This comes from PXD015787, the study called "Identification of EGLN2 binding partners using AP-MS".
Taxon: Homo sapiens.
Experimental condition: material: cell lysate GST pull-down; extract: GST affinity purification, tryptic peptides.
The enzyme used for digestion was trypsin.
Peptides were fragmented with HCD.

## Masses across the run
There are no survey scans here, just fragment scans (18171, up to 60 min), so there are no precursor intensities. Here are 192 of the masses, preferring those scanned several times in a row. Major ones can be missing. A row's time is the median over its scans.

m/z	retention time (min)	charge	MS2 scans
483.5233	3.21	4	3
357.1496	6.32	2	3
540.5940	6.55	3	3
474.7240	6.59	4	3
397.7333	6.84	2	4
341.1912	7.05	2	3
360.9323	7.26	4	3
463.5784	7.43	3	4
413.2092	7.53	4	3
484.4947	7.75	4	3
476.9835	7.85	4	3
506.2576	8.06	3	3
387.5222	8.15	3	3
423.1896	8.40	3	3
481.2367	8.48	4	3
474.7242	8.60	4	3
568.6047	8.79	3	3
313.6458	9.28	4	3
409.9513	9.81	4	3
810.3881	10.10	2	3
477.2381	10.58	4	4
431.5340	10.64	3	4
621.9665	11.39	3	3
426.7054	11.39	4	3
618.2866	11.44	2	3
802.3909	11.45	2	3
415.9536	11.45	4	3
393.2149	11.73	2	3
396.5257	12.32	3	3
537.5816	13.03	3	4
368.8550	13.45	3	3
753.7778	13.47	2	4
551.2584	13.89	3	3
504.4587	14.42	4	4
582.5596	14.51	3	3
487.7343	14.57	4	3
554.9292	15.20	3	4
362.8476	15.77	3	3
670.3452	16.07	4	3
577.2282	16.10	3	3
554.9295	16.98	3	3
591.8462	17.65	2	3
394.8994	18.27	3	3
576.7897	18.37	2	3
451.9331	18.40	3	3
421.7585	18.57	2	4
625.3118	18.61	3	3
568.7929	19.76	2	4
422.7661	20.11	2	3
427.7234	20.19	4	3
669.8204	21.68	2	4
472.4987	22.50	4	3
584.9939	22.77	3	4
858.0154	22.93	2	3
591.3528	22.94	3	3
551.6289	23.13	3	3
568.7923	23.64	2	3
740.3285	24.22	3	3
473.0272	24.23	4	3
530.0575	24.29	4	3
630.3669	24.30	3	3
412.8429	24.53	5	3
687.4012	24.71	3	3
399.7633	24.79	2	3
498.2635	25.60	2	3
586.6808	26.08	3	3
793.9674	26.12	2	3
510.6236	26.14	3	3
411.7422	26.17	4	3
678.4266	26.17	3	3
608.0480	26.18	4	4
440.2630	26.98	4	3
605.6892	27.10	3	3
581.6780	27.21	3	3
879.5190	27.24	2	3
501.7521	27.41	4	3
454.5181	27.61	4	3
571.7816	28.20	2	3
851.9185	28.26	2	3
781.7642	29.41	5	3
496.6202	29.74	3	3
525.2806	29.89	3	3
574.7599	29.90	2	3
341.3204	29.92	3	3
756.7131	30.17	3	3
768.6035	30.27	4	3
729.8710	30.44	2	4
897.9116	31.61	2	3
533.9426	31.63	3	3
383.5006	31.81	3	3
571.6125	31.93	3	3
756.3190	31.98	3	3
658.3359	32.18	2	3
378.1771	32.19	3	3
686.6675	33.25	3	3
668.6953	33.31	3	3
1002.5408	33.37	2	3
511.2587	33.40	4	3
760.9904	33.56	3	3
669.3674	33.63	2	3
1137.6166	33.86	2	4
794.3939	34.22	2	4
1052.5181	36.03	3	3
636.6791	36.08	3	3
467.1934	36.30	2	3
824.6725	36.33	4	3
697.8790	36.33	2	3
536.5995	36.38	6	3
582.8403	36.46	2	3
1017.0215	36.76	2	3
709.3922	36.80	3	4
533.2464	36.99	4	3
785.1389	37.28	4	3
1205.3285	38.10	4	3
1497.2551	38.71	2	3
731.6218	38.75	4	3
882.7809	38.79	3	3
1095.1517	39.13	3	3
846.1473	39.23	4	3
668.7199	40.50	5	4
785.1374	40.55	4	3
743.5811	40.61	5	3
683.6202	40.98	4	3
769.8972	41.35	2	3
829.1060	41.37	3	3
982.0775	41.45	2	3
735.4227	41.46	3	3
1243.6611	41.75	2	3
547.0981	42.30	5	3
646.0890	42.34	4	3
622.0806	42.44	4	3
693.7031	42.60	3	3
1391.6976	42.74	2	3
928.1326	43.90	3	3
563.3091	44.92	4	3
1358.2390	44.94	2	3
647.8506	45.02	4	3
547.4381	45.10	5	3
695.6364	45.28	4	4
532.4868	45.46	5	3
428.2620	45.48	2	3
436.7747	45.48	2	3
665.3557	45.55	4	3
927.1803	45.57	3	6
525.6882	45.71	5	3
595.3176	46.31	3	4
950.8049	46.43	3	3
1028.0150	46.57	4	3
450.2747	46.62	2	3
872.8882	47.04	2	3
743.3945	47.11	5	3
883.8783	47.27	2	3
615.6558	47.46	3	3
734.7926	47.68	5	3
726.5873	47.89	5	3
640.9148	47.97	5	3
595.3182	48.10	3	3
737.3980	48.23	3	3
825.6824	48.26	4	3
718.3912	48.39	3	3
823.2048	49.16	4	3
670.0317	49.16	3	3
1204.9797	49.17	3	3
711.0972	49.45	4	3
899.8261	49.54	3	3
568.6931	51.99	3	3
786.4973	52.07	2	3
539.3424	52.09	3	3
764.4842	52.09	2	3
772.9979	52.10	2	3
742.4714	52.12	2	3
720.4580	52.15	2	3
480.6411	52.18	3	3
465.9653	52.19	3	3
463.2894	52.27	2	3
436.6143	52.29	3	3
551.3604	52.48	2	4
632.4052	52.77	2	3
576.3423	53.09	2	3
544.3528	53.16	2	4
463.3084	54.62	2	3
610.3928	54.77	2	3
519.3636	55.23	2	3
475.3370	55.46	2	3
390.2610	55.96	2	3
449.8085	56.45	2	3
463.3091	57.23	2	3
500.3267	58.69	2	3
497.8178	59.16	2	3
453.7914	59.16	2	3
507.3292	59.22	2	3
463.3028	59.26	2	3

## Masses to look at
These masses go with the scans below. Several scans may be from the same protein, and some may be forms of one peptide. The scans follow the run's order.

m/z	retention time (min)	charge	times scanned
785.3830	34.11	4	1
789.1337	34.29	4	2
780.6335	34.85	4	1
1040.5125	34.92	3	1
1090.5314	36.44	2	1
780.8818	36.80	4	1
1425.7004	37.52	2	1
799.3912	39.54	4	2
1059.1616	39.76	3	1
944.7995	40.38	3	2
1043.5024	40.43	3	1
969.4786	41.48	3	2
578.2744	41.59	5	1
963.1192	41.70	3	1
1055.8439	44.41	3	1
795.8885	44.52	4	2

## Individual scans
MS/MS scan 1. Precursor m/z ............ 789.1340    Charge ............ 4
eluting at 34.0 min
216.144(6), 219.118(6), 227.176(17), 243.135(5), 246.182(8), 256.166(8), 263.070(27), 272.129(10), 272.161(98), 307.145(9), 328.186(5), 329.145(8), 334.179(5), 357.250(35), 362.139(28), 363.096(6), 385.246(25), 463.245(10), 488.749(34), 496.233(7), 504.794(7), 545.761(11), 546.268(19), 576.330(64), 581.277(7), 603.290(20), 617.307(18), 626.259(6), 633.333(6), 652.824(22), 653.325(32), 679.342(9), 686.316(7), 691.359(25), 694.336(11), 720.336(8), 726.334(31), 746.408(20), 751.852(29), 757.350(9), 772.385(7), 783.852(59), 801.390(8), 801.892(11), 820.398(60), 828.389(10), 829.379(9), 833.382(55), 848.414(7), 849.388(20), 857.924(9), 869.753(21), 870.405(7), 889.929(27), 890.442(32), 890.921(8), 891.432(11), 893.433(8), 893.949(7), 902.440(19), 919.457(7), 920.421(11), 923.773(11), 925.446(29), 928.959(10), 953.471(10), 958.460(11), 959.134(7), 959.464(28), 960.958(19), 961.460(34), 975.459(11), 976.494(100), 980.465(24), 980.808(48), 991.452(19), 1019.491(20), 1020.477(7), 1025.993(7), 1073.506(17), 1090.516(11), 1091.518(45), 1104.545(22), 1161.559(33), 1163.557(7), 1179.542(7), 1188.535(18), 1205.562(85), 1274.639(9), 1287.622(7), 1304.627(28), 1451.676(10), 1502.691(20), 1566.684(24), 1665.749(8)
Matched peaks: {"internal AAL": 256.17, "internal DM[Oxidation]": 263.07, "b3": 272.16, "y2": 307.15, "internal LVD": 328.19, "internal QEA": 329.15, "internal GLY": 334.18, "a4": 357.25, "internal VDM[Oxidation]": 362.14, "b4": 385.25, "y3": 463.25, "b9++": 488.75, "y9++": 546.27, "y4": 576.33, "y10++": 603.29, "b11++": 617.31, "b12++": 652.82, "b12++ iso1": 653.33, "b13-H2O++": 679.34, "y5": 691.36, "y12-CH4SO++": 694.34, "y12++": 726.33, "y13-CH4SO++": 751.85, "y13++": 783.85, "y6": 820.40, "y14++": 833.38, "y15-CH4SO++": 857.92, "y15++": 889.93, "y7-NH3": 902.44, "y7": 919.46, "y24+++": 923.77, "b17++": 925.45, "y17-CH4SO++": 928.96, "y8-H2O": 958.46, "y8-NH3": 959.46, "y17++": 960.96, "y25+++": 961.46, "b9": 976.49, "y26+++": 980.47, "y26+++ iso1": 980.81, "y9-H2O": 1073.51, "y9": 1091.52, "y10-NH3": 1188.54, "y10": 1205.56, "b12-NH3": 1287.62, "b12": 1304.63, "y12": 1451.68, "y13-CH4SO": 1502.69, "y13": 1566.68, "y14": 1665.75}
Proposed sequence: TLGLYGKDQQEAALVDM[Oxidation]VNDGVEDLRC[Carbamidomethyl]K (99%)
From: Glutathione S-transferase P (GSTP1, P09211)

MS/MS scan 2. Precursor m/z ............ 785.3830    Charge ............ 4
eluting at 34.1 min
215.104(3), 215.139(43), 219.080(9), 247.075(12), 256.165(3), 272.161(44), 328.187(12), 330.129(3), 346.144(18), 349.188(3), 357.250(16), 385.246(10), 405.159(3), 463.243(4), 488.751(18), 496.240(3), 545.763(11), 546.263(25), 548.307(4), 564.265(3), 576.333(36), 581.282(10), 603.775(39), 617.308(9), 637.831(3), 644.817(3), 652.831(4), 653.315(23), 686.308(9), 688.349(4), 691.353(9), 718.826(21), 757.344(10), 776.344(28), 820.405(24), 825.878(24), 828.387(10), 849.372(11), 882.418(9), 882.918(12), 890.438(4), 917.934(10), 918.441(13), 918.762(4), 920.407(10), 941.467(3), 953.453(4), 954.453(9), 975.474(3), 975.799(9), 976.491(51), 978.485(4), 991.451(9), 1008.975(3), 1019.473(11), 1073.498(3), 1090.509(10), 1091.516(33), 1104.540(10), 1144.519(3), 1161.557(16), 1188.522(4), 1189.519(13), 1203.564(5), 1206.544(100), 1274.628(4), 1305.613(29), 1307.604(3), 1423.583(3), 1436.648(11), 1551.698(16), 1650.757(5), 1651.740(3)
Compared with scan 1, this peptide measures about 15.00 Da lighter. Shared peaks include that scan's b11++, b12++, y3, y4, y5, y6, y9 and y9++. Moved by the same mass, divided by the ion's charge: scan 1's y12 to 1436.65, y12++ to 718.83, y13 to 1551.70, y13++ to 776.34, y14 to 1650.76.
Matched peaks: {"internal VD": 215.10, "b2": 215.14, "internal DM-CO": 219.08, "internal DM": 247.08, "internal AAL": 256.17, "b3": 272.16, "internal LVD": 328.19, "internal VN[Deamidated]D": 330.13, "internal VDM": 346.14, "internal YGK": 349.19, "a4": 357.25, "b4": 385.25, "y3": 463.24, "b9++": 488.75, "y9++": 546.26, "b5": 548.31, "y4": 576.33, "y10++": 603.78, "b11++": 617.31, "b12++": 652.83, "y11++": 653.32, "b13++": 688.35, "y5": 691.35, "y12++": 718.83, "y13++": 776.34, "y6": 820.41, "y14++": 825.88, "y15++": 882.42, "y15++ iso1": 882.92, "y16++": 917.93, "y16++ iso1": 918.44, "y24+++": 918.76, "y17++": 953.45, "y26+++": 975.47, "b9": 976.49, "y18-H2O++": 1008.98, "y9-H2O": 1073.50, "y9": 1091.52, "y10-H2O": 1188.52, "y10-NH3": 1189.52, "y21++": 1203.56, "y10": 1206.54, "y11": 1305.61, "y12": 1436.65, "y13": 1551.70, "y14": 1650.76}
Proposed sequence: TLGLYGKDQQEAALVDMVN[Deamidated]DGVEDLRC[Carbamidomethyl]K (99%)
From: Glutathione S-transferase P (GSTP1, P09211)

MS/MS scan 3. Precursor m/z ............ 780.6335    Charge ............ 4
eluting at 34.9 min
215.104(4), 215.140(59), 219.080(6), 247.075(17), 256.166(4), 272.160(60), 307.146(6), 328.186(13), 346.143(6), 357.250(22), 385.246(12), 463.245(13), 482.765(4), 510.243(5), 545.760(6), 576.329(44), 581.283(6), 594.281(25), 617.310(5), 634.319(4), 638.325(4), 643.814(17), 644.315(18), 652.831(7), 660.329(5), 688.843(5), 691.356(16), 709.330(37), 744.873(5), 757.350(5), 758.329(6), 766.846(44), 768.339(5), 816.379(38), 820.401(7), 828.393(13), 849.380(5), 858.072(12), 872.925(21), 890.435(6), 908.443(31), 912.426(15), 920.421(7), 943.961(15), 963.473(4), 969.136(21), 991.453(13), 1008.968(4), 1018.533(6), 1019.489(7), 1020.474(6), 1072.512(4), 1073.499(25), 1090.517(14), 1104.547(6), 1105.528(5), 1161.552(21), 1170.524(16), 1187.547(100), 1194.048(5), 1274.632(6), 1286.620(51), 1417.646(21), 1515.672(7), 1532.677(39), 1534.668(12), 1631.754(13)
Relative to scan 2, this peptide measures about 19.00 Da lighter. Shared peaks include scan 2's b3, b4, b11++, b12++, y3, y4, y5 and y6. Shifted by that mass, divided by the ion's charge: scan 2's y10 to 1187.55, y10++ to 594.28, y11 to 1286.62, y11++ to 643.81, y12 to 1417.65.
Matched peaks: {"internal VD": 215.10, "b2": 215.14, "internal DM-CO": 219.08, "internal DM": 247.08, "internal AAL": 256.17, "b3": 272.16, "y2": 307.15, "internal LVD": 328.19, "internal VDM": 346.14, "a4": 357.25, "b4": 385.25, "y3": 463.25, "y4": 576.33, "y10++": 594.28, "b11++": 617.31, "y11++": 643.81, "b12-NH3++": 644.32, "b12++": 652.83, "y5": 691.36, "y12++": 709.33, "y13-NH3++": 758.33, "y13++": 766.85, "y14++": 816.38, "y6": 820.40, "y23+++": 858.07, "y15++": 872.93, "y16++": 908.44, "y24+++": 912.43, "y17++": 943.96, "y26+++": 969.14, "b20++": 1072.51, "y9": 1073.50, "y10-NH3": 1170.52, "y10": 1187.55, "y21++": 1194.05, "y11": 1286.62, "y12": 1417.65, "y13-NH3": 1515.67, "y13": 1532.68, "y14": 1631.75}
Proposed sequence: TLGLYGKDQQEAALVDMVND[Dehydrated]GVEDLRC[Carbamidomethyl]K (85%)
From: Glutathione S-transferase P (GSTP1, P09211)

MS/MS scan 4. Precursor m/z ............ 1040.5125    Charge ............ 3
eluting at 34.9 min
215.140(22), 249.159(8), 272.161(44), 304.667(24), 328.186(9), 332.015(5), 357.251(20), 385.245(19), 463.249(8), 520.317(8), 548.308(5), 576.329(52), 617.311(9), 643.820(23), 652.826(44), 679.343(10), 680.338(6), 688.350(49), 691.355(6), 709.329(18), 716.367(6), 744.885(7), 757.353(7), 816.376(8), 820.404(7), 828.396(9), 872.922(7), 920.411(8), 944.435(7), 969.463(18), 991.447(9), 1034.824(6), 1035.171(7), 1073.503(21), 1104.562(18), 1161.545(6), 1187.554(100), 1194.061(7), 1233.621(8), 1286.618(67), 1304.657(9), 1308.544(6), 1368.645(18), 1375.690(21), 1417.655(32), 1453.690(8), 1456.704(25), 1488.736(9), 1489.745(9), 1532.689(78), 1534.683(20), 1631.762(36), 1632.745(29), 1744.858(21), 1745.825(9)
Same neutral mass as scan 3, in a different charge state and at about the same time. Shared peaks include that scan's y11++, y12, y12++, y13, y14, y14++, y15++ and y21++.
Matched peaks: {"b2": 215.14, "b3": 272.16, "internal LVD": 328.19, "a4": 357.25, "b4": 385.25, "y3": 463.25, "a5": 520.32, "b5": 548.31, "y4": 576.33, "b11++": 617.31, "y11++": 643.82, "b12++": 652.83, "b13-H2O++": 679.34, "b13++": 688.35, "y5": 691.36, "y12++": 709.33, "b14++": 744.89, "y14++": 816.38, "y6": 820.40, "y15++": 872.92, "prec-NH3+++": 1034.82, "y9": 1073.50, "b10": 1104.56, "y10": 1187.55, "y21++": 1194.06, "b11": 1233.62, "y11": 1286.62, "b12": 1304.66, "b13": 1375.69, "y12": 1417.66, "y13": 1532.69, "y14": 1631.76, "y15": 1744.86}
Proposed sequence: TLGLYGKDQQEAALVDMVND[Dehydrated]GVEDLRC[Carbamidomethyl]K (80%)
From: Glutathione S-transferase P (GSTP1, P09211), if the peptide is right

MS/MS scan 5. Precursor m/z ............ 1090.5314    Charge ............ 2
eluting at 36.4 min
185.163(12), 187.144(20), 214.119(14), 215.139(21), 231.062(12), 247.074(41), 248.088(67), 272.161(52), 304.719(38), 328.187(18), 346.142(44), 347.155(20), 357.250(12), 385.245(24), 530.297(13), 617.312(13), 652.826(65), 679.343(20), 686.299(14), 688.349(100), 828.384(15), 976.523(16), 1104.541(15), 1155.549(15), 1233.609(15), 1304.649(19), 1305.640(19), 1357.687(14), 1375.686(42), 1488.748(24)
Against scan 3, this peptide measures about 939.46 Da lighter. Recurring here: that scan's b2, b3, b4, b11++ and b12++. Shifted by that mass: that scan's y10 to 248.09 (y2 here), y11 to 347.16 (y3 here).
Matched peaks: {"a2": 187.14, "internal VN": 214.12, "b2": 215.14, "y2-NH3": 231.06, "internal DM": 247.07, "y2": 248.09, "b3": 272.16, "internal LVD": 328.19, "internal VDM": 346.14, "y3": 347.16, "a4": 357.25, "b4": 385.25, "b5-H2O": 530.30, "b11++": 617.31, "b12++": 652.83, "b13-H2O++": 679.34, "b13++": 688.35, "b9": 976.52, "b11": 1233.61, "b12": 1304.65, "b13-H2O": 1357.69, "b13": 1375.69, "b14": 1488.75}
Proposed sequence: TLGLYGKDQQEAALVDMVND (99%)
From: Glutathione S-transferase P (GSTP1, P09211)

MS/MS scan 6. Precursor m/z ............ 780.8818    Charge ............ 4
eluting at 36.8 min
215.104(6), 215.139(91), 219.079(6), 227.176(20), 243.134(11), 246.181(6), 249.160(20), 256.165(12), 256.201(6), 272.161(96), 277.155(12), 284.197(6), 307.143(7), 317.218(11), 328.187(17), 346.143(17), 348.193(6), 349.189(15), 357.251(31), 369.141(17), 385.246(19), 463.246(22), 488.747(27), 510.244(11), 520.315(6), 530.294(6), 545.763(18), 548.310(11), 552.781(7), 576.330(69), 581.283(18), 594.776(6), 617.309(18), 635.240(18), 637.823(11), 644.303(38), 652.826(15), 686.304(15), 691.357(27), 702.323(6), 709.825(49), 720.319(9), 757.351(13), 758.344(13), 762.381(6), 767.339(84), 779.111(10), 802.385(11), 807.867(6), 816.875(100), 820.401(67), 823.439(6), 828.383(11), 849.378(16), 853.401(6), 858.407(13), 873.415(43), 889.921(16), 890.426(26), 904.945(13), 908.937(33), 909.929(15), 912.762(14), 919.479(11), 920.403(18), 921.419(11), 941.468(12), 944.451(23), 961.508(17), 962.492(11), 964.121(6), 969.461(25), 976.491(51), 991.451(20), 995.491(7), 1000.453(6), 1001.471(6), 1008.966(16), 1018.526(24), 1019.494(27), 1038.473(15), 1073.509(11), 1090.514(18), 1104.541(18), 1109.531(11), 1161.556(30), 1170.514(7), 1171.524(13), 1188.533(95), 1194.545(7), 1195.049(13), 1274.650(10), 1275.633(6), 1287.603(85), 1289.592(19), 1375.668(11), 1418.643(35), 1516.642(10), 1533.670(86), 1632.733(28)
Compared with scan 3, this peptide measures about 0.99 Da heavier. Shared peaks include scan 3's b4, b11++, b12++, y2, y3, y4, y5 and y6. Moved by the same mass, divided by the ion's charge: that scan's y10 to 1188.53, y10++ to 594.78, y11 to 1287.60, y11++ to 644.30, y12 to 1418.64.
Matched peaks: {"internal VD": 215.10, "b2": 215.14, "internal LY-CO": 249.16, "internal AAL": 256.17, "b3": 272.16, "internal LY": 277.16, "internal LGL": 284.20, "y2": 307.14, "internal LVD": 328.19, "internal VDM": 346.14, "internal YGK": 349.19, "a4": 357.25, "internal VN[Ammonia-loss]DG": 369.14, "b4": 385.25, "y3": 463.25, "y8++": 488.75, "a5": 520.32, "b5-H2O": 530.29, "b5": 548.31, "b10++": 552.78, "y4": 576.33, "y10++": 594.78, "b11++": 617.31, "y11++": 644.30, "b12++": 652.83, "y5": 691.36, "y12++": 709.83, "y13++": 767.34, "y6-H2O": 802.39, "y14-H2O++": 807.87, "y14++": 816.88, "y6": 820.40, "y23+++": 858.41, "y15++": 873.42, "y16++": 908.94, "y24+++": 912.76, "y7": 919.48, "y17++": 944.45, "y26+++": 969.46, "y18-NH3++": 1000.45, "y18++": 1008.97, "y9-H2O": 1073.51, "y10-H2O": 1170.51, "y10": 1188.53, "y21++": 1194.55, "y21++ iso1": 1195.05, "y11": 1287.60, "y12": 1418.64, "y13-NH3": 1516.64, "y13": 1533.67, "y14": 1632.73}
Proposed sequence: TLGLYGKDQQEAALVDMVN[Ammonia-loss]DGVEDLRC[Carbamidomethyl]K (75%)
From: Glutathione S-transferase P (GSTP1, P09211), if the peptide is right

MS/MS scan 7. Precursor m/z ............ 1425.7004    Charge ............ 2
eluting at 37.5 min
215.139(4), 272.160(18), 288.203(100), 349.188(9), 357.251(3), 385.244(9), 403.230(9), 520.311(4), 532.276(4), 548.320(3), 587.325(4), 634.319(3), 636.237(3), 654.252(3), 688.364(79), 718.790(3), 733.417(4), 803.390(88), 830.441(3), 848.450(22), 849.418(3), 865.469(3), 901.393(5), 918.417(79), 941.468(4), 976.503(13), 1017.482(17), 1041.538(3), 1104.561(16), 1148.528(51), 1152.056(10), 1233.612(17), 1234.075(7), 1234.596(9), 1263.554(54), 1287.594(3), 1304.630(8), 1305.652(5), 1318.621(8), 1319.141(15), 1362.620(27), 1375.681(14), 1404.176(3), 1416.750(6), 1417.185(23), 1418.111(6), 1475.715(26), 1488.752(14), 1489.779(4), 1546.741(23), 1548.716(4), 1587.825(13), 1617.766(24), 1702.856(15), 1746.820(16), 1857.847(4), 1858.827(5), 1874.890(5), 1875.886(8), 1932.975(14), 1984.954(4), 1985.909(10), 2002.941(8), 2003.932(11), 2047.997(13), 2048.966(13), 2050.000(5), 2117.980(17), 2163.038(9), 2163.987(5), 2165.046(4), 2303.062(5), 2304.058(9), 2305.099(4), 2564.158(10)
Relative to scan 2, the neutral mass is about 288.12 Da lighter. Recurring here: that scan's b2, b3, b4 and b9. Moved by the same mass: that scan's y5 to 403.23 (y3 here), y6 to 532.28 (y4 here), y9 to 803.39 (y7 here), y10 to 918.42 (y8 here), y11 to 1017.48 (y9 here).
Matched peaks: {"b2": 215.14, "b3": 272.16, "y2": 288.20, "internal YGK": 349.19, "a4": 357.25, "b4": 385.24, "y3": 403.23, "y4": 532.28, "b6-H2O": 587.33, "y6": 688.36, "b7": 733.42, "y7": 803.39, "b8-H2O": 830.44, "b8": 848.45, "y8-NH3": 901.39, "y8": 918.42, "b9": 976.50, "y9": 1017.48, "b10": 1104.56, "y10": 1148.53, "y21++": 1152.06, "b11": 1233.61, "y11": 1263.55, "b12": 1304.63, "y24++": 1318.62, "y12": 1362.62, "b13": 1375.68, "prec-NH3++": 1417.19, "y13": 1475.72, "b14": 1488.75, "y14": 1546.74, "b15": 1587.83, "y15": 1617.77, "b16": 1702.86, "y16": 1746.82, "y17-NH3": 1857.85, "y17": 1874.89, "y17 iso1": 1875.89, "b18": 1932.98, "y18-H2O": 1984.95, "y18-NH3": 1985.91, "y18": 2002.94, "y18 iso1": 2003.93, "b19": 2048.00, "y19": 2117.98, "b20": 2163.04, "y21": 2303.06, "y21 iso1": 2304.06}
Proposed sequence: TLGLYGKDQQEAALVDMVN[Deamidated]DGVEDLR (99%)
From: Glutathione S-transferase P (GSTP1, P09211)

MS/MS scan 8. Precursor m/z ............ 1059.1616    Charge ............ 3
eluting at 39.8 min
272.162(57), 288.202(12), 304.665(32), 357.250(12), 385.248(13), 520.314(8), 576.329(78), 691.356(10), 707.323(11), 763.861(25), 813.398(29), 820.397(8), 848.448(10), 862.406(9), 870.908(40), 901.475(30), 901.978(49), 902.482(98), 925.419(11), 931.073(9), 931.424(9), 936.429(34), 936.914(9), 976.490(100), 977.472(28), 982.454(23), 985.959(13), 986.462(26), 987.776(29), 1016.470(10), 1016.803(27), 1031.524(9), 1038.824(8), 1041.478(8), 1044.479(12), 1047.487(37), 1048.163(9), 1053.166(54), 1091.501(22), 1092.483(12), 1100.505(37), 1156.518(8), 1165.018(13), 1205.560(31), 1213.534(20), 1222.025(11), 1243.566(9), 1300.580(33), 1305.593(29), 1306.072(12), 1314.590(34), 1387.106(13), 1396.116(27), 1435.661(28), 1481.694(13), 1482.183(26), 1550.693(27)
Relative to scan 1, this peptide measures about 21.96 Da heavier. Shared peaks include scan 1's b3, b4, y4, y5, y6, y9 and y10. Moved by the same mass, divided by the ion's charge: scan 1's b17++ to 936.43.
Matched peaks: {"b3": 272.16, "a4": 357.25, "b4": 385.25, "y4": 576.33, "y5": 691.36, "b13++": 707.32, "b14++": 763.86, "b15++": 813.40, "y6": 820.40, "b8": 848.45, "b16-NH3++": 862.41, "b16++": 870.91, "b17++": 936.43, "b18++": 985.96, "b18++ iso1": 986.46, "prec-H2O+++": 1053.17, "y9": 1091.50, "b20++": 1100.51, "y10": 1205.56, "y21-NH3++": 1213.53, "y21++": 1222.03, "b24++": 1300.58, "y23-H2O++": 1305.59, "y23-NH3++": 1306.07, "y23++": 1314.59, "y24-H2O++": 1387.11, "y24++": 1396.12, "y12": 1435.66, "y13": 1550.69}
Proposed sequence: TLGLYGKDQQEAALVDMVNDGVEDLRC[Carbamidomethyl]K plus a calcium ion in place of two protons (+37.947 Da), site not determined (90%)
From: Glutathione S-transferase P (GSTP1, P09211)

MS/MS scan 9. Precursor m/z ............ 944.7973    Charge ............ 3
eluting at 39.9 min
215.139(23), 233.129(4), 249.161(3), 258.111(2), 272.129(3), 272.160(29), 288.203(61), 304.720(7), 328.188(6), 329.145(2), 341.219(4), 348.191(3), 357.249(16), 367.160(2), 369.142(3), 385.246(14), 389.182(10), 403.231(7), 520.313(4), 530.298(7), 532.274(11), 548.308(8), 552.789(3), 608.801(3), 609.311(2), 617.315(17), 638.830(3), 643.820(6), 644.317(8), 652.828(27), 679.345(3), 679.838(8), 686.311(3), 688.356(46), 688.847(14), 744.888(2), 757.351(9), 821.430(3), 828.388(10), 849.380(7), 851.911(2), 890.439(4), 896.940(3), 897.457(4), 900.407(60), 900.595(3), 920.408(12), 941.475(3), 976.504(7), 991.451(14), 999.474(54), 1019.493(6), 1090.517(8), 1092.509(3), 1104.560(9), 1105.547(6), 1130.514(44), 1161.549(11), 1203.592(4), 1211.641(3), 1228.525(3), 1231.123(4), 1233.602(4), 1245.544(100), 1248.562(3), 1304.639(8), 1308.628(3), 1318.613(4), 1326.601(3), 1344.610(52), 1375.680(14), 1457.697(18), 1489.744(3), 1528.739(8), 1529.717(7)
Relative to scan 7, the neutral mass is about 18.02 Da lighter. The peaks in common include that scan's b10, b11, b12, b13, y2, y3, y4 and y6. Shifted by that mass: that scan's y8 to 900.41, y9 to 999.47, y10 to 1130.51, y11 to 1245.54, y12 to 1344.61.
Matched peaks: {"b2": 215.14, "b3": 272.16, "y2": 288.20, "internal LVD": 328.19, "internal QEA": 329.15, "a4": 357.25, "internal VN[Ammonia-loss]DG": 369.14, "b4": 385.25, "y3": 403.23, "a5": 520.31, "b5-H2O": 530.30, "y4": 532.27, "b5": 548.31, "b10++": 552.79, "b11-NH3++": 608.80, "b11++": 617.32, "b12-H2O++": 643.82, "b12-NH3++": 644.32, "b12++": 652.83, "b13-H2O++": 679.35, "b13-NH3++": 679.84, "y6": 688.36, "b14++": 744.89, "y8": 900.41, "b9": 976.50, "y9": 999.47, "b21-H2O++": 1092.51, "b10": 1104.56, "y10": 1130.51, "y11-NH3": 1228.53, "b11": 1233.60, "y11": 1245.54, "b12": 1304.64, "y12-H2O": 1326.60, "y12": 1344.61, "b13": 1375.68, "y13": 1457.70, "y14": 1528.74}
Proposed sequence: TLGLYGKDQQEAALVDMVN[Ammonia-loss]DGVEDLR (75%)
From: Glutathione S-transferase P (GSTP1, P09211), if the peptide is right

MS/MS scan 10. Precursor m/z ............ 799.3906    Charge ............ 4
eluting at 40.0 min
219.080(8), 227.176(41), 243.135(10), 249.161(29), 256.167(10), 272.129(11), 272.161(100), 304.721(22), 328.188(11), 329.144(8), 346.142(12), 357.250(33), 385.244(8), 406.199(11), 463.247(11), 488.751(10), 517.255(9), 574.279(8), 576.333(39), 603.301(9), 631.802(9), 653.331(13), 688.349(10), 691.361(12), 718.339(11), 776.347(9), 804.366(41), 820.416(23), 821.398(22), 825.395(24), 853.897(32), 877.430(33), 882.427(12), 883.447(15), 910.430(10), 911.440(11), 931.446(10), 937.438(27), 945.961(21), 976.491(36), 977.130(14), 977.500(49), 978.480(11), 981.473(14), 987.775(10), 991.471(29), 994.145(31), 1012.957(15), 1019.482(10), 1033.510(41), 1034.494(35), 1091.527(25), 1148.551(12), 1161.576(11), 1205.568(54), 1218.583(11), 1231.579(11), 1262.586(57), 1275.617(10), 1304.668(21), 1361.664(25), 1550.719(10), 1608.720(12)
Matched peaks: {"internal AAL": 256.17, "b3": 272.16, "internal LVD": 328.19, "internal QEA": 329.14, "internal VDM": 346.14, "a4": 357.25, "b4": 385.24, "y3": 463.25, "b9++": 488.75, "y8++": 517.26, "y4": 576.33, "y10++": 631.80, "b13++": 688.35, "y5": 691.36, "y13++": 804.37, "y14++": 853.90, "y6": 877.43, "y15++": 910.43, "y24+++": 937.44, "y16++": 945.96, "b9": 976.49, "y17++": 981.47, "y26+++": 994.15, "y8": 1033.51, "y9": 1148.55, "y21++": 1231.58, "y10": 1262.59, "b12": 1304.67, "y11": 1361.66}
Proposed sequence: TLGLYGKDQQEAALVDMVNDGVE[Carbamidomethyl]DLRC[Carbamidomethyl]K (50%) or TLGLYGKDQQEAALVDMVND[Carbamidomethyl]GVEDLRC[Carbamidomethyl]K (15%) or TLGLYGKDQQEAALVD[Carbamidomethyl]MVNDGVEDLRC[Carbamidomethyl]K (10%) or TLGLYGKDQQEAALVDMVNDGVED[Carbamidomethyl]LRC[Carbamidomethyl]K (10%)
Too few site-determining ions to place the modification firmly.
From: Glutathione S-transferase P (GSTP1, P09211)

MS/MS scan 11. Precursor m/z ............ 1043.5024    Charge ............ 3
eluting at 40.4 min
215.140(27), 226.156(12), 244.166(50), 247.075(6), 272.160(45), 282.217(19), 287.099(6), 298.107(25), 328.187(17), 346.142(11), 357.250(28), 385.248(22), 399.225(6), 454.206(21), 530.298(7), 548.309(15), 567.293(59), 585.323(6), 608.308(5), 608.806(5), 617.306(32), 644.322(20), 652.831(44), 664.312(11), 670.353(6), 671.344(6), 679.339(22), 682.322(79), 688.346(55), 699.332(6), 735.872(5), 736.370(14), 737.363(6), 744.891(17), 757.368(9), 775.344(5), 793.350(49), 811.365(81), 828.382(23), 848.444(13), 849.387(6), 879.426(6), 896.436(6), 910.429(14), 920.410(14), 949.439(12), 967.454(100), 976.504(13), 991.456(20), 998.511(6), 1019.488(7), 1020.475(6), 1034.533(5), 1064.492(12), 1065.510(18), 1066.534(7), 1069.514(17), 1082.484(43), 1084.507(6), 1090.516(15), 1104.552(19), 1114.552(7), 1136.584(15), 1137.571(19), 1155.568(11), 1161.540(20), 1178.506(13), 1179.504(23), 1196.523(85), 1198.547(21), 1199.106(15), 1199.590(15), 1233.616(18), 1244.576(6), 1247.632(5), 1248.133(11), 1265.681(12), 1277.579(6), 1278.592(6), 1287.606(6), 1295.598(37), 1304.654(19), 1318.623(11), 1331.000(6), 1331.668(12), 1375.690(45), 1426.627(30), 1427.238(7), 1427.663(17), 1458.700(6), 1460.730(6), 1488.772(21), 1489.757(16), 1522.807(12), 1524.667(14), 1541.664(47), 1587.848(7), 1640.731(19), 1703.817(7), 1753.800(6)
Relative to scan 3, the neutral mass is about 8.98 Da heavier. Shared peaks include that scan's b2, b3, b4, b11++ and b12++. Shifted by that mass: that scan's y9 to 1082.48, y10 to 1196.52, y11 to 1295.60, y12 to 1426.63, y13 to 1541.66.
Matched peaks: {"b2": 215.14, "a3": 244.17, "internal DM": 247.08, "b3": 272.16, "internal NDG": 287.10, "y2": 298.11, "internal LVD": 328.19, "internal VDM": 346.14, "a4": 357.25, "b4": 385.25, "internal ALVD": 399.23, "y3": 454.21, "b5-H2O": 530.30, "b5": 548.31, "y4": 567.29, "b11-H2O++": 608.31, "b11-NH3++": 608.81, "b11++": 617.31, "b12-NH3++": 644.32, "b12++": 652.83, "y5-H2O": 664.31, "b13-H2O++": 679.34, "y5": 682.32, "b13++": 688.35, "b14-NH3++": 736.37, "b14++": 744.89, "y6-H2O": 793.35, "y6": 811.37, "b8": 848.44, "y7": 910.43, "y8-H2O": 949.44, "y8": 967.45, "b9": 976.50, "y9": 1082.48, "y10-H2O": 1178.51, "y10-NH3": 1179.50, "y10": 1196.52, "y21++": 1198.55, "b11": 1233.62, "y11-H2O": 1277.58, "y11-H2O iso1": 1278.59, "y11": 1295.60, "b12": 1304.65, "b13": 1375.69, "y12": 1426.63, "b14": 1488.77, "y13": 1541.66, "b15": 1587.85, "y14": 1640.73, "y15": 1753.80}
Proposed sequence: TLGLYGKDQQEAALVDMVNDGVEDLRC[Trioxidation]K (80%)
From: Glutathione S-transferase P (GSTP1, P09211), if the peptide is right

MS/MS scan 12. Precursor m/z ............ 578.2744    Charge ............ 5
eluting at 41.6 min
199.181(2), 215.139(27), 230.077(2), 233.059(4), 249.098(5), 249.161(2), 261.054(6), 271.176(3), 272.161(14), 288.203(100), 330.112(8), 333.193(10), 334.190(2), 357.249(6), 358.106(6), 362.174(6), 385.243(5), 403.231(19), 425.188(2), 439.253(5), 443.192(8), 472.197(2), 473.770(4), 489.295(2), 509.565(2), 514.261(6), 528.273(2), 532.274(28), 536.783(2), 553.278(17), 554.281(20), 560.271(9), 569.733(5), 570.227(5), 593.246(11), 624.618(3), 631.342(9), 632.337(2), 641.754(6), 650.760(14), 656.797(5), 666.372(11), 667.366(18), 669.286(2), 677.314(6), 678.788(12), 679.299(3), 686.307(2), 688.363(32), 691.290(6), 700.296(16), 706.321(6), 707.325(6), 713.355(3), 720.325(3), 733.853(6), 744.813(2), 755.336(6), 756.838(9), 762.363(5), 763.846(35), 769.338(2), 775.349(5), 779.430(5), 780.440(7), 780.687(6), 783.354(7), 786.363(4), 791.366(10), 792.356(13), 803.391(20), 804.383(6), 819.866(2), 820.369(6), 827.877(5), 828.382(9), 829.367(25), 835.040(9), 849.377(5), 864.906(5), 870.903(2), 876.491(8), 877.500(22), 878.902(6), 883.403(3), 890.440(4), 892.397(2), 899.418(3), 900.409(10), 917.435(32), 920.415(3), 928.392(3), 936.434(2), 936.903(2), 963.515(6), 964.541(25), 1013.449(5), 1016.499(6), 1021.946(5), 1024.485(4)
Relative to scan 8, the neutral mass is about 288.13 Da lighter. The peaks in common include that scan's b3, b4, b16++ and b17++. Moved by the same mass: scan 8's y4 to 288.20 (y2 here), y5 to 403.23 (y3 here), y6 to 532.27 (y4 here), y9 to 803.39 (y7 here), y10 to 917.44 (y8 here).
Matched peaks: {"b2": 215.14, "internal ND": 230.08, "y2-NH3": 271.18, "b3": 272.16, "y2": 288.20, "a4": 357.25, "b4": 385.24, "y3": 403.23, "y4-H2O": 514.26, "y4": 532.27, "y5": 631.34, "y11-H2O++": 641.75, "y11++": 650.76, "y6": 688.36, "y12-H2O++": 691.29, "y12++": 700.30, "y13++": 756.84, "y21+++": 780.69, "y14-H2O++": 783.35, "y7-NH3": 786.36, "y14++": 792.36, "y7": 803.39, "y15++": 827.88, "y15++ iso1": 828.38, "y22+++": 835.04, "b16++": 870.90, "y16++": 892.40, "y8-H2O": 899.42, "y8-NH3": 900.41, "y8": 917.44, "b17++": 936.43, "y9": 1016.50}
Proposed sequence: TLGLYGKDQQEAALVDMVNDGVEDLR with a calcium ion in place of two protons (+37.947 Da) (unlocalised) (90%)
From: Glutathione S-transferase P (GSTP1, P09211)

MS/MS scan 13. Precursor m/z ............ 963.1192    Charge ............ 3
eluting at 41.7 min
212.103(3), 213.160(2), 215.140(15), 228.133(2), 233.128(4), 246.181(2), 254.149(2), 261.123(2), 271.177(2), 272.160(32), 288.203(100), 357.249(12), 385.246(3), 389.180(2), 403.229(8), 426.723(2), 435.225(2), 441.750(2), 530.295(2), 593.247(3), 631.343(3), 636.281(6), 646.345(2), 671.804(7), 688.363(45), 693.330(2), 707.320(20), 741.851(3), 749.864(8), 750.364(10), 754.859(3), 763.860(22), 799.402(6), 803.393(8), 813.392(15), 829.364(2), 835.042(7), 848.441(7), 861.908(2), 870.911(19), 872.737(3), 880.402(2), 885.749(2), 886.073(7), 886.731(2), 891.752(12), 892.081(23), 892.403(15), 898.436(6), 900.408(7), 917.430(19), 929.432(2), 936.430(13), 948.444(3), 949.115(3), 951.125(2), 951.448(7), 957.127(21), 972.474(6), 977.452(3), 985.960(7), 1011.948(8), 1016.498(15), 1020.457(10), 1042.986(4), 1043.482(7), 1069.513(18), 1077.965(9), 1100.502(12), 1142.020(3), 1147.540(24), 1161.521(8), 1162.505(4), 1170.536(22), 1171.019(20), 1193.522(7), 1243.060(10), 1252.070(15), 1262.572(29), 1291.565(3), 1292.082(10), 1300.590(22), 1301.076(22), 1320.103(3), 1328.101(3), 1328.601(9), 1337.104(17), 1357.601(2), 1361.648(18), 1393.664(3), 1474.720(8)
The same neutral mass as scan 12, at another charge and at about the same time. A modification may sit on another residue here, which would move the fragments between the two sites. Recurring here: scan 12's y2, y3, y5, y6, y7, y8, y9 and y16++.
Matched peaks: {"internal LV": 213.16, "b2": 215.14, "b3-H2O": 254.15, "y2-NH3": 271.18, "b3": 272.16, "y2": 288.20, "a4": 357.25, "b4": 385.25, "y3": 403.23, "b5-H2O": 530.30, "y5": 631.34, "b11++": 636.28, "b12++": 671.80, "y6": 688.36, "b13++": 707.32, "b14-H2O++": 754.86, "b14++": 763.86, "y7": 803.39, "b15++": 813.39, "b8": 848.44, "b16-H2O++": 861.91, "b16++": 870.91, "y23+++": 872.74, "y16++": 892.40, "y8-NH3": 900.41, "y8": 917.43, "b17++": 936.43, "prec-H2O+++": 957.13, "b18-NH3++": 977.45, "b18++": 985.96, "y18-NH3++": 1011.95, "y9": 1016.50, "y18++": 1020.46, "b19++": 1042.99, "b19++ iso1": 1043.48, "y19++": 1077.97, "b20++": 1100.50, "y20++": 1142.02, "y10": 1147.54, "y21-H2O++": 1161.52, "y21++": 1170.54, "b23++": 1243.06, "y22++": 1252.07, "y11": 1262.57, "b24-H2O++": 1291.57, "b24-NH3++": 1292.08, "b24++": 1300.59, "y24-H2O++": 1328.10, "y24-NH3++": 1328.60, "y24++": 1337.10, "y12": 1361.65, "y25++": 1393.66, "y13": 1474.72}
Proposed sequence: TLGLYGKDQQEAALVDMVNDGVEDLR + a calcium ion in place of two protons (+37.947 Da) (site open) (90%)
From: Glutathione S-transferase P (GSTP1, P09211)

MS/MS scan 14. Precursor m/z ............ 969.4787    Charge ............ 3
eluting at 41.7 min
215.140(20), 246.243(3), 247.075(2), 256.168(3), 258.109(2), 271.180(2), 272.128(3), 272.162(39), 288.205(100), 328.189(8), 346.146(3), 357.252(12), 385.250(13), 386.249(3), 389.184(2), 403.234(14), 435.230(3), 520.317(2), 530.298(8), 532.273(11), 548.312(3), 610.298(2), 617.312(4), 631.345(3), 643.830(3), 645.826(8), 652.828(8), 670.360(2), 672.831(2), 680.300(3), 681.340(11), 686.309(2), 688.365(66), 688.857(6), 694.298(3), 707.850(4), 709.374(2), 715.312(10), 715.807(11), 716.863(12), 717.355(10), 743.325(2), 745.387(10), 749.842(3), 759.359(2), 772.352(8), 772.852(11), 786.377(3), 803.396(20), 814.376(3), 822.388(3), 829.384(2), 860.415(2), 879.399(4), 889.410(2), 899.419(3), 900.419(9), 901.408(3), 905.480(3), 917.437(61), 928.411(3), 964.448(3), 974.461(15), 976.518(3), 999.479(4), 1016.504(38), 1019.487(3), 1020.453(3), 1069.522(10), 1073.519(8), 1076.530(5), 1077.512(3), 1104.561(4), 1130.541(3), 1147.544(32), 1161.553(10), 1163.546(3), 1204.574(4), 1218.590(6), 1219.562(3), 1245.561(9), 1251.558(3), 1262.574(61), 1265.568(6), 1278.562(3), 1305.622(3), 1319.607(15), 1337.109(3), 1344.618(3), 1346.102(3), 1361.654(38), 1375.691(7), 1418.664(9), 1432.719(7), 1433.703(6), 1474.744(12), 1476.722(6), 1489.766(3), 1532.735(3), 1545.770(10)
Matched peaks: {"b2": 215.14, "internal DM": 247.08, "internal AAL": 256.17, "internal E[Carbamidomethyl]A": 258.11, "y2-NH3": 271.18, "b3": 272.16, "y2": 288.21, "internal LVD": 328.19, "internal VDM": 346.15, "a4": 357.25, "b4": 385.25, "y3": 403.23, "a5": 520.32, "b5-H2O": 530.30, "y4": 532.27, "b5": 548.31, "y5": 631.35, "b11++": 645.83, "y6-H2O": 670.36, "b12-NH3++": 672.83, "b12++": 681.34, "y6": 688.37, "b13-H2O++": 707.85, "b13++": 716.86, "y7-NH3": 786.38, "y7": 803.40, "y8-H2O": 899.42, "y8-NH3": 900.42, "y8": 917.44, "b9": 976.52, "y9-NH3": 999.48, "y9": 1016.50, "b10": 1104.56, "y10": 1147.54, "y11-NH3": 1245.56, "y11": 1262.57, "y12-NH3": 1344.62, "b12": 1361.65, "b13": 1432.72, "y13": 1474.74}
Proposed sequence: TLGLYGKDQQE[Carbamidomethyl]AALVDMVNDGVEDLR (40%) or TLGLYGK[Carbamidomethyl]DQQEAALVDMVNDGVEDLR (20%) or TLGLYGKD[Carbamidomethyl]QQEAALVDMVNDGVEDLR (10%)
Too few site-determining ions to place the modification firmly.
From: Glutathione S-transferase P (GSTP1, P09211), if the peptide is right

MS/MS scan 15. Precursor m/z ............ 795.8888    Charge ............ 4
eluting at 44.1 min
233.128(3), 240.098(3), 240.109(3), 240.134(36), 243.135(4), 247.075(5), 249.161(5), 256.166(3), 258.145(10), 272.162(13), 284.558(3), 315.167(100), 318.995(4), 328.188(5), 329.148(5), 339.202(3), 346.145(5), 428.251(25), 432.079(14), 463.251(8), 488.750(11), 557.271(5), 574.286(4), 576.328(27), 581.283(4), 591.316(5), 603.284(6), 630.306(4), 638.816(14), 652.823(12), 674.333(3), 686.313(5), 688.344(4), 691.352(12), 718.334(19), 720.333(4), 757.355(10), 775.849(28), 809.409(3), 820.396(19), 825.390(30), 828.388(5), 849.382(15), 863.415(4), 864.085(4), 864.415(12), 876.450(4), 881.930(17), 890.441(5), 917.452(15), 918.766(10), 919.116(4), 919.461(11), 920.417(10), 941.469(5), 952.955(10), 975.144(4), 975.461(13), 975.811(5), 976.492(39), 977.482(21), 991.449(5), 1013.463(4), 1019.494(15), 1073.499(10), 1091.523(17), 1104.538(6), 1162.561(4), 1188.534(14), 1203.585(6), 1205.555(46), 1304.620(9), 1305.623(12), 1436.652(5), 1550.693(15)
Compared with scan 8, the neutral mass is about 5.06 Da heavier. The peaks in common include that scan's y4, y5, y6, y9, y10 and y13.
Matched peaks: {"b2-H2O": 240.13, "internal DM": 247.08, "internal AAL": 256.17, "b2": 258.15, "b3": 315.17, "internal LVD": 328.19, "internal QEA": 329.15, "internal VDM": 346.15, "b4": 428.25, "y3": 463.25, "y8++": 488.75, "b10++": 574.29, "y4": 576.33, "b5": 591.32, "y10++": 603.28, "b11-NH3++": 630.31, "b11++": 638.82, "y11++": 652.82, "b12++": 674.33, "y5": 691.35, "y12++": 718.33, "y13++": 775.85, "y6": 820.40, "y14++": 825.39, "y23+++": 864.09, "y23+++ iso1": 864.42, "y15++": 881.93, "y16++": 917.45, "y7": 919.46, "y17++": 952.96, "y26+++": 975.14, "y8": 976.49, "y9-H2O": 1073.50, "y9": 1091.52, "y10-NH3": 1188.53, "y10": 1205.56, "y11": 1304.62, "y11 iso1": 1305.62, "y13": 1550.69}
Proposed sequence: [Carbamyl]-TLGLYGKDQQEAALVDMVNDGVEDLRC[Carbamidomethyl]K (90%)
From: Glutathione S-transferase P (GSTP1, P09211)

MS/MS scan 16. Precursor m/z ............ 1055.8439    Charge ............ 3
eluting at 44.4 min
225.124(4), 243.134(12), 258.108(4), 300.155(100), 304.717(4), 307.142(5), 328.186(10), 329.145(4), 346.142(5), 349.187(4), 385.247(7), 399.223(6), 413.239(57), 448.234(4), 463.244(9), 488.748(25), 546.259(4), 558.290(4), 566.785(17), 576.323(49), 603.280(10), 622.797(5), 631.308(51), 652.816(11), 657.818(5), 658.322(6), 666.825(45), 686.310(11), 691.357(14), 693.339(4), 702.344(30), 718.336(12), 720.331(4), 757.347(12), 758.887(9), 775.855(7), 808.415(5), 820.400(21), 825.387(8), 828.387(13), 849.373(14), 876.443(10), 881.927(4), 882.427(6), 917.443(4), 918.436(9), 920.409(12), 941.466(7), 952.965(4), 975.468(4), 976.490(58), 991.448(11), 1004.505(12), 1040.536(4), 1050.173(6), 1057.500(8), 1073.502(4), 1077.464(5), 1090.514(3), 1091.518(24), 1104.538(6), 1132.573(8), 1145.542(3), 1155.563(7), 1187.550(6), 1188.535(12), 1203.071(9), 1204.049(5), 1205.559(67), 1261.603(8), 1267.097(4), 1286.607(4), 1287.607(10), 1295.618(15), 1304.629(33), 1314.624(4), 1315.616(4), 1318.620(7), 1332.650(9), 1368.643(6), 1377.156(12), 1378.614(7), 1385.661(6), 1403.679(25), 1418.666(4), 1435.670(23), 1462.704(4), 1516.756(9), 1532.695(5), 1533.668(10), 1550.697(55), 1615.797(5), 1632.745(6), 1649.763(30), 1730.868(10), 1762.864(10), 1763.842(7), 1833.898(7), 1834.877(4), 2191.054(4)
Relative to scan 8, the neutral mass is about 9.95 Da lighter. Recurring here: that scan's y4, y5, y6, y9, y10, y12 and y13. Shifted by that mass, divided by the ion's charge: that scan's b13++ to 702.34, b14++ to 758.89, b15++ to 808.42, b24++ to 1295.62.
Matched peaks: {"b2-H2O": 225.12, "b2": 243.13, "internal QE": 258.11, "b3": 300.16, "y2": 307.14, "internal LVD": 328.19, "internal QEA": 329.15, "internal VDM": 346.14, "internal YGK": 349.19, "a4": 385.25, "internal ALVD": 399.22, "b4": 413.24, "y3": 463.24, "y8++": 488.75, "y9++": 546.26, "b5-H2O": 558.29, "b10++": 566.79, "y4": 576.32, "y10++": 603.28, "b11-NH3++": 622.80, "b11++": 631.31, "y11++": 652.82, "b12-H2O++": 657.82, "b12-H2O++ iso1": 658.32, "b12++": 666.83, "y5": 691.36, "b13-H2O++": 693.34, "b13++": 702.34, "y12++": 718.34, "b14++": 758.89, "y13++": 775.86, "b15++": 808.42, "y6": 820.40, "y14++": 825.39, "b8": 876.44, "y15++": 881.93, "y15++ iso1": 882.43, "y16++": 917.44, "y17++": 952.97, "y8": 976.49, "b9": 1004.51, "prec-NH3+++": 1050.17, "y9-H2O": 1073.50, "y9": 1091.52, "b10": 1132.57, "y20++": 1145.54, "y10-H2O": 1187.55, "y10-NH3": 1188.54, "y21++": 1203.07, "y10": 1205.56, "b11": 1261.60, "y22++": 1267.10, "y11-H2O": 1286.61, "y11-NH3": 1287.61, "b24++": 1295.62, "y11": 1304.63, "b12-H2O": 1314.62, "b12-NH3": 1315.62, "b12": 1332.65, "y24-NH3++": 1368.64, "y24++": 1377.16, "b13-H2O": 1385.66, "b13": 1403.68, "y12": 1435.67, "b14": 1516.76, "y13-H2O": 1532.70, "y13-NH3": 1533.67, "y13": 1550.70, "y14-NH3": 1632.75, "y14": 1649.76, "b16": 1730.87, "y15": 1762.86, "y16": 1833.90}
Proposed sequence: [Formyl]-TLGLYGKDQQEAALVDMVNDGVEDLRC[Carbamidomethyl]K (85%)
From: Glutathione S-transferase P (GSTP1, P09211)

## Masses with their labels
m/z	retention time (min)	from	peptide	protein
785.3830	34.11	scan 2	TLGLYGKDQQEAALVDMVN[Deamidated]DGVEDLRC[Carbamidomethyl]K	GSTP1
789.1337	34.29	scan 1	TLGLYGKDQQEAALVDM[Oxidation]VNDGVEDLRC[Carbamidomethyl]K	GSTP1
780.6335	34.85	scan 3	TLGLYGKDQQEAALVDMVND[Dehydrated]GVEDLRC[Carbamidomethyl]K	GSTP1
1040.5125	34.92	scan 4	TLGLYGKDQQEAALVDMVND[Dehydrated]GVEDLRC[Carbamidomethyl]K (uncertain)	GSTP1, if the peptide is right
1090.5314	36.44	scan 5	TLGLYGKDQQEAALVDMVND	GSTP1
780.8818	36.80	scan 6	TLGLYGKDQQEAALVDMVN[Ammonia-loss]DGVEDLRC[Carbamidomethyl]K (uncertain)	GSTP1, if the peptide is right
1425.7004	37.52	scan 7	TLGLYGKDQQEAALVDMVN[Deamidated]DGVEDLR	GSTP1
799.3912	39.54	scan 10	TLGLYGKDQQEAALVDMVNDGVE[Carbamidomethyl]DLRC[Carbamidomethyl]K (site uncertain)	GSTP1
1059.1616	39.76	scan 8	TLGLYGKDQQEAALVDMVNDGVEDLRC[Carbamidomethyl]K plus a calcium ion in place of two protons (+37.947 Da), site not determined	GSTP1
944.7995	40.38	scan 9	TLGLYGKDQQEAALVDMVN[Ammonia-loss]DGVEDLR (uncertain)	GSTP1, if the peptide is right
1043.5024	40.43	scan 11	TLGLYGKDQQEAALVDMVNDGVEDLRC[Trioxidation]K (uncertain)	GSTP1, if the peptide is right
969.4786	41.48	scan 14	TLGLYGKDQQE[Carbamidomethyl]AALVDMVNDGVEDLR (only a guess)	GSTP1, if the peptide is right
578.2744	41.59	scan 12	TLGLYGKDQQEAALVDMVNDGVEDLR + a calcium ion in place of two protons (+37.947 Da) (site open)	GSTP1
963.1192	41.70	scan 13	TLGLYGKDQQEAALVDMVNDGVEDLR + a calcium ion in place of two protons (+37.947 Da) (site open)	GSTP1
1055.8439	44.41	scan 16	[Formyl]-TLGLYGKDQQEAALVDMVNDGVEDLRC[Carbamidomethyl]K	GSTP1
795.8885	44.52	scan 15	[Carbamyl]-TLGLYGKDQQEAALVDMVNDGVEDLRC[Carbamidomethyl]K	GSTP1

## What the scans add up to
- Scans 1, 2, 3, 5, 7, 8, 10, 12, 13, 15 and 16: 3 peptides of Glutathione S-transferase P (GSTP1, P09211). These scans cover residues 76-103 of its 210 residues. Scans 4, 6, 9, 11 and 14 may belong here too.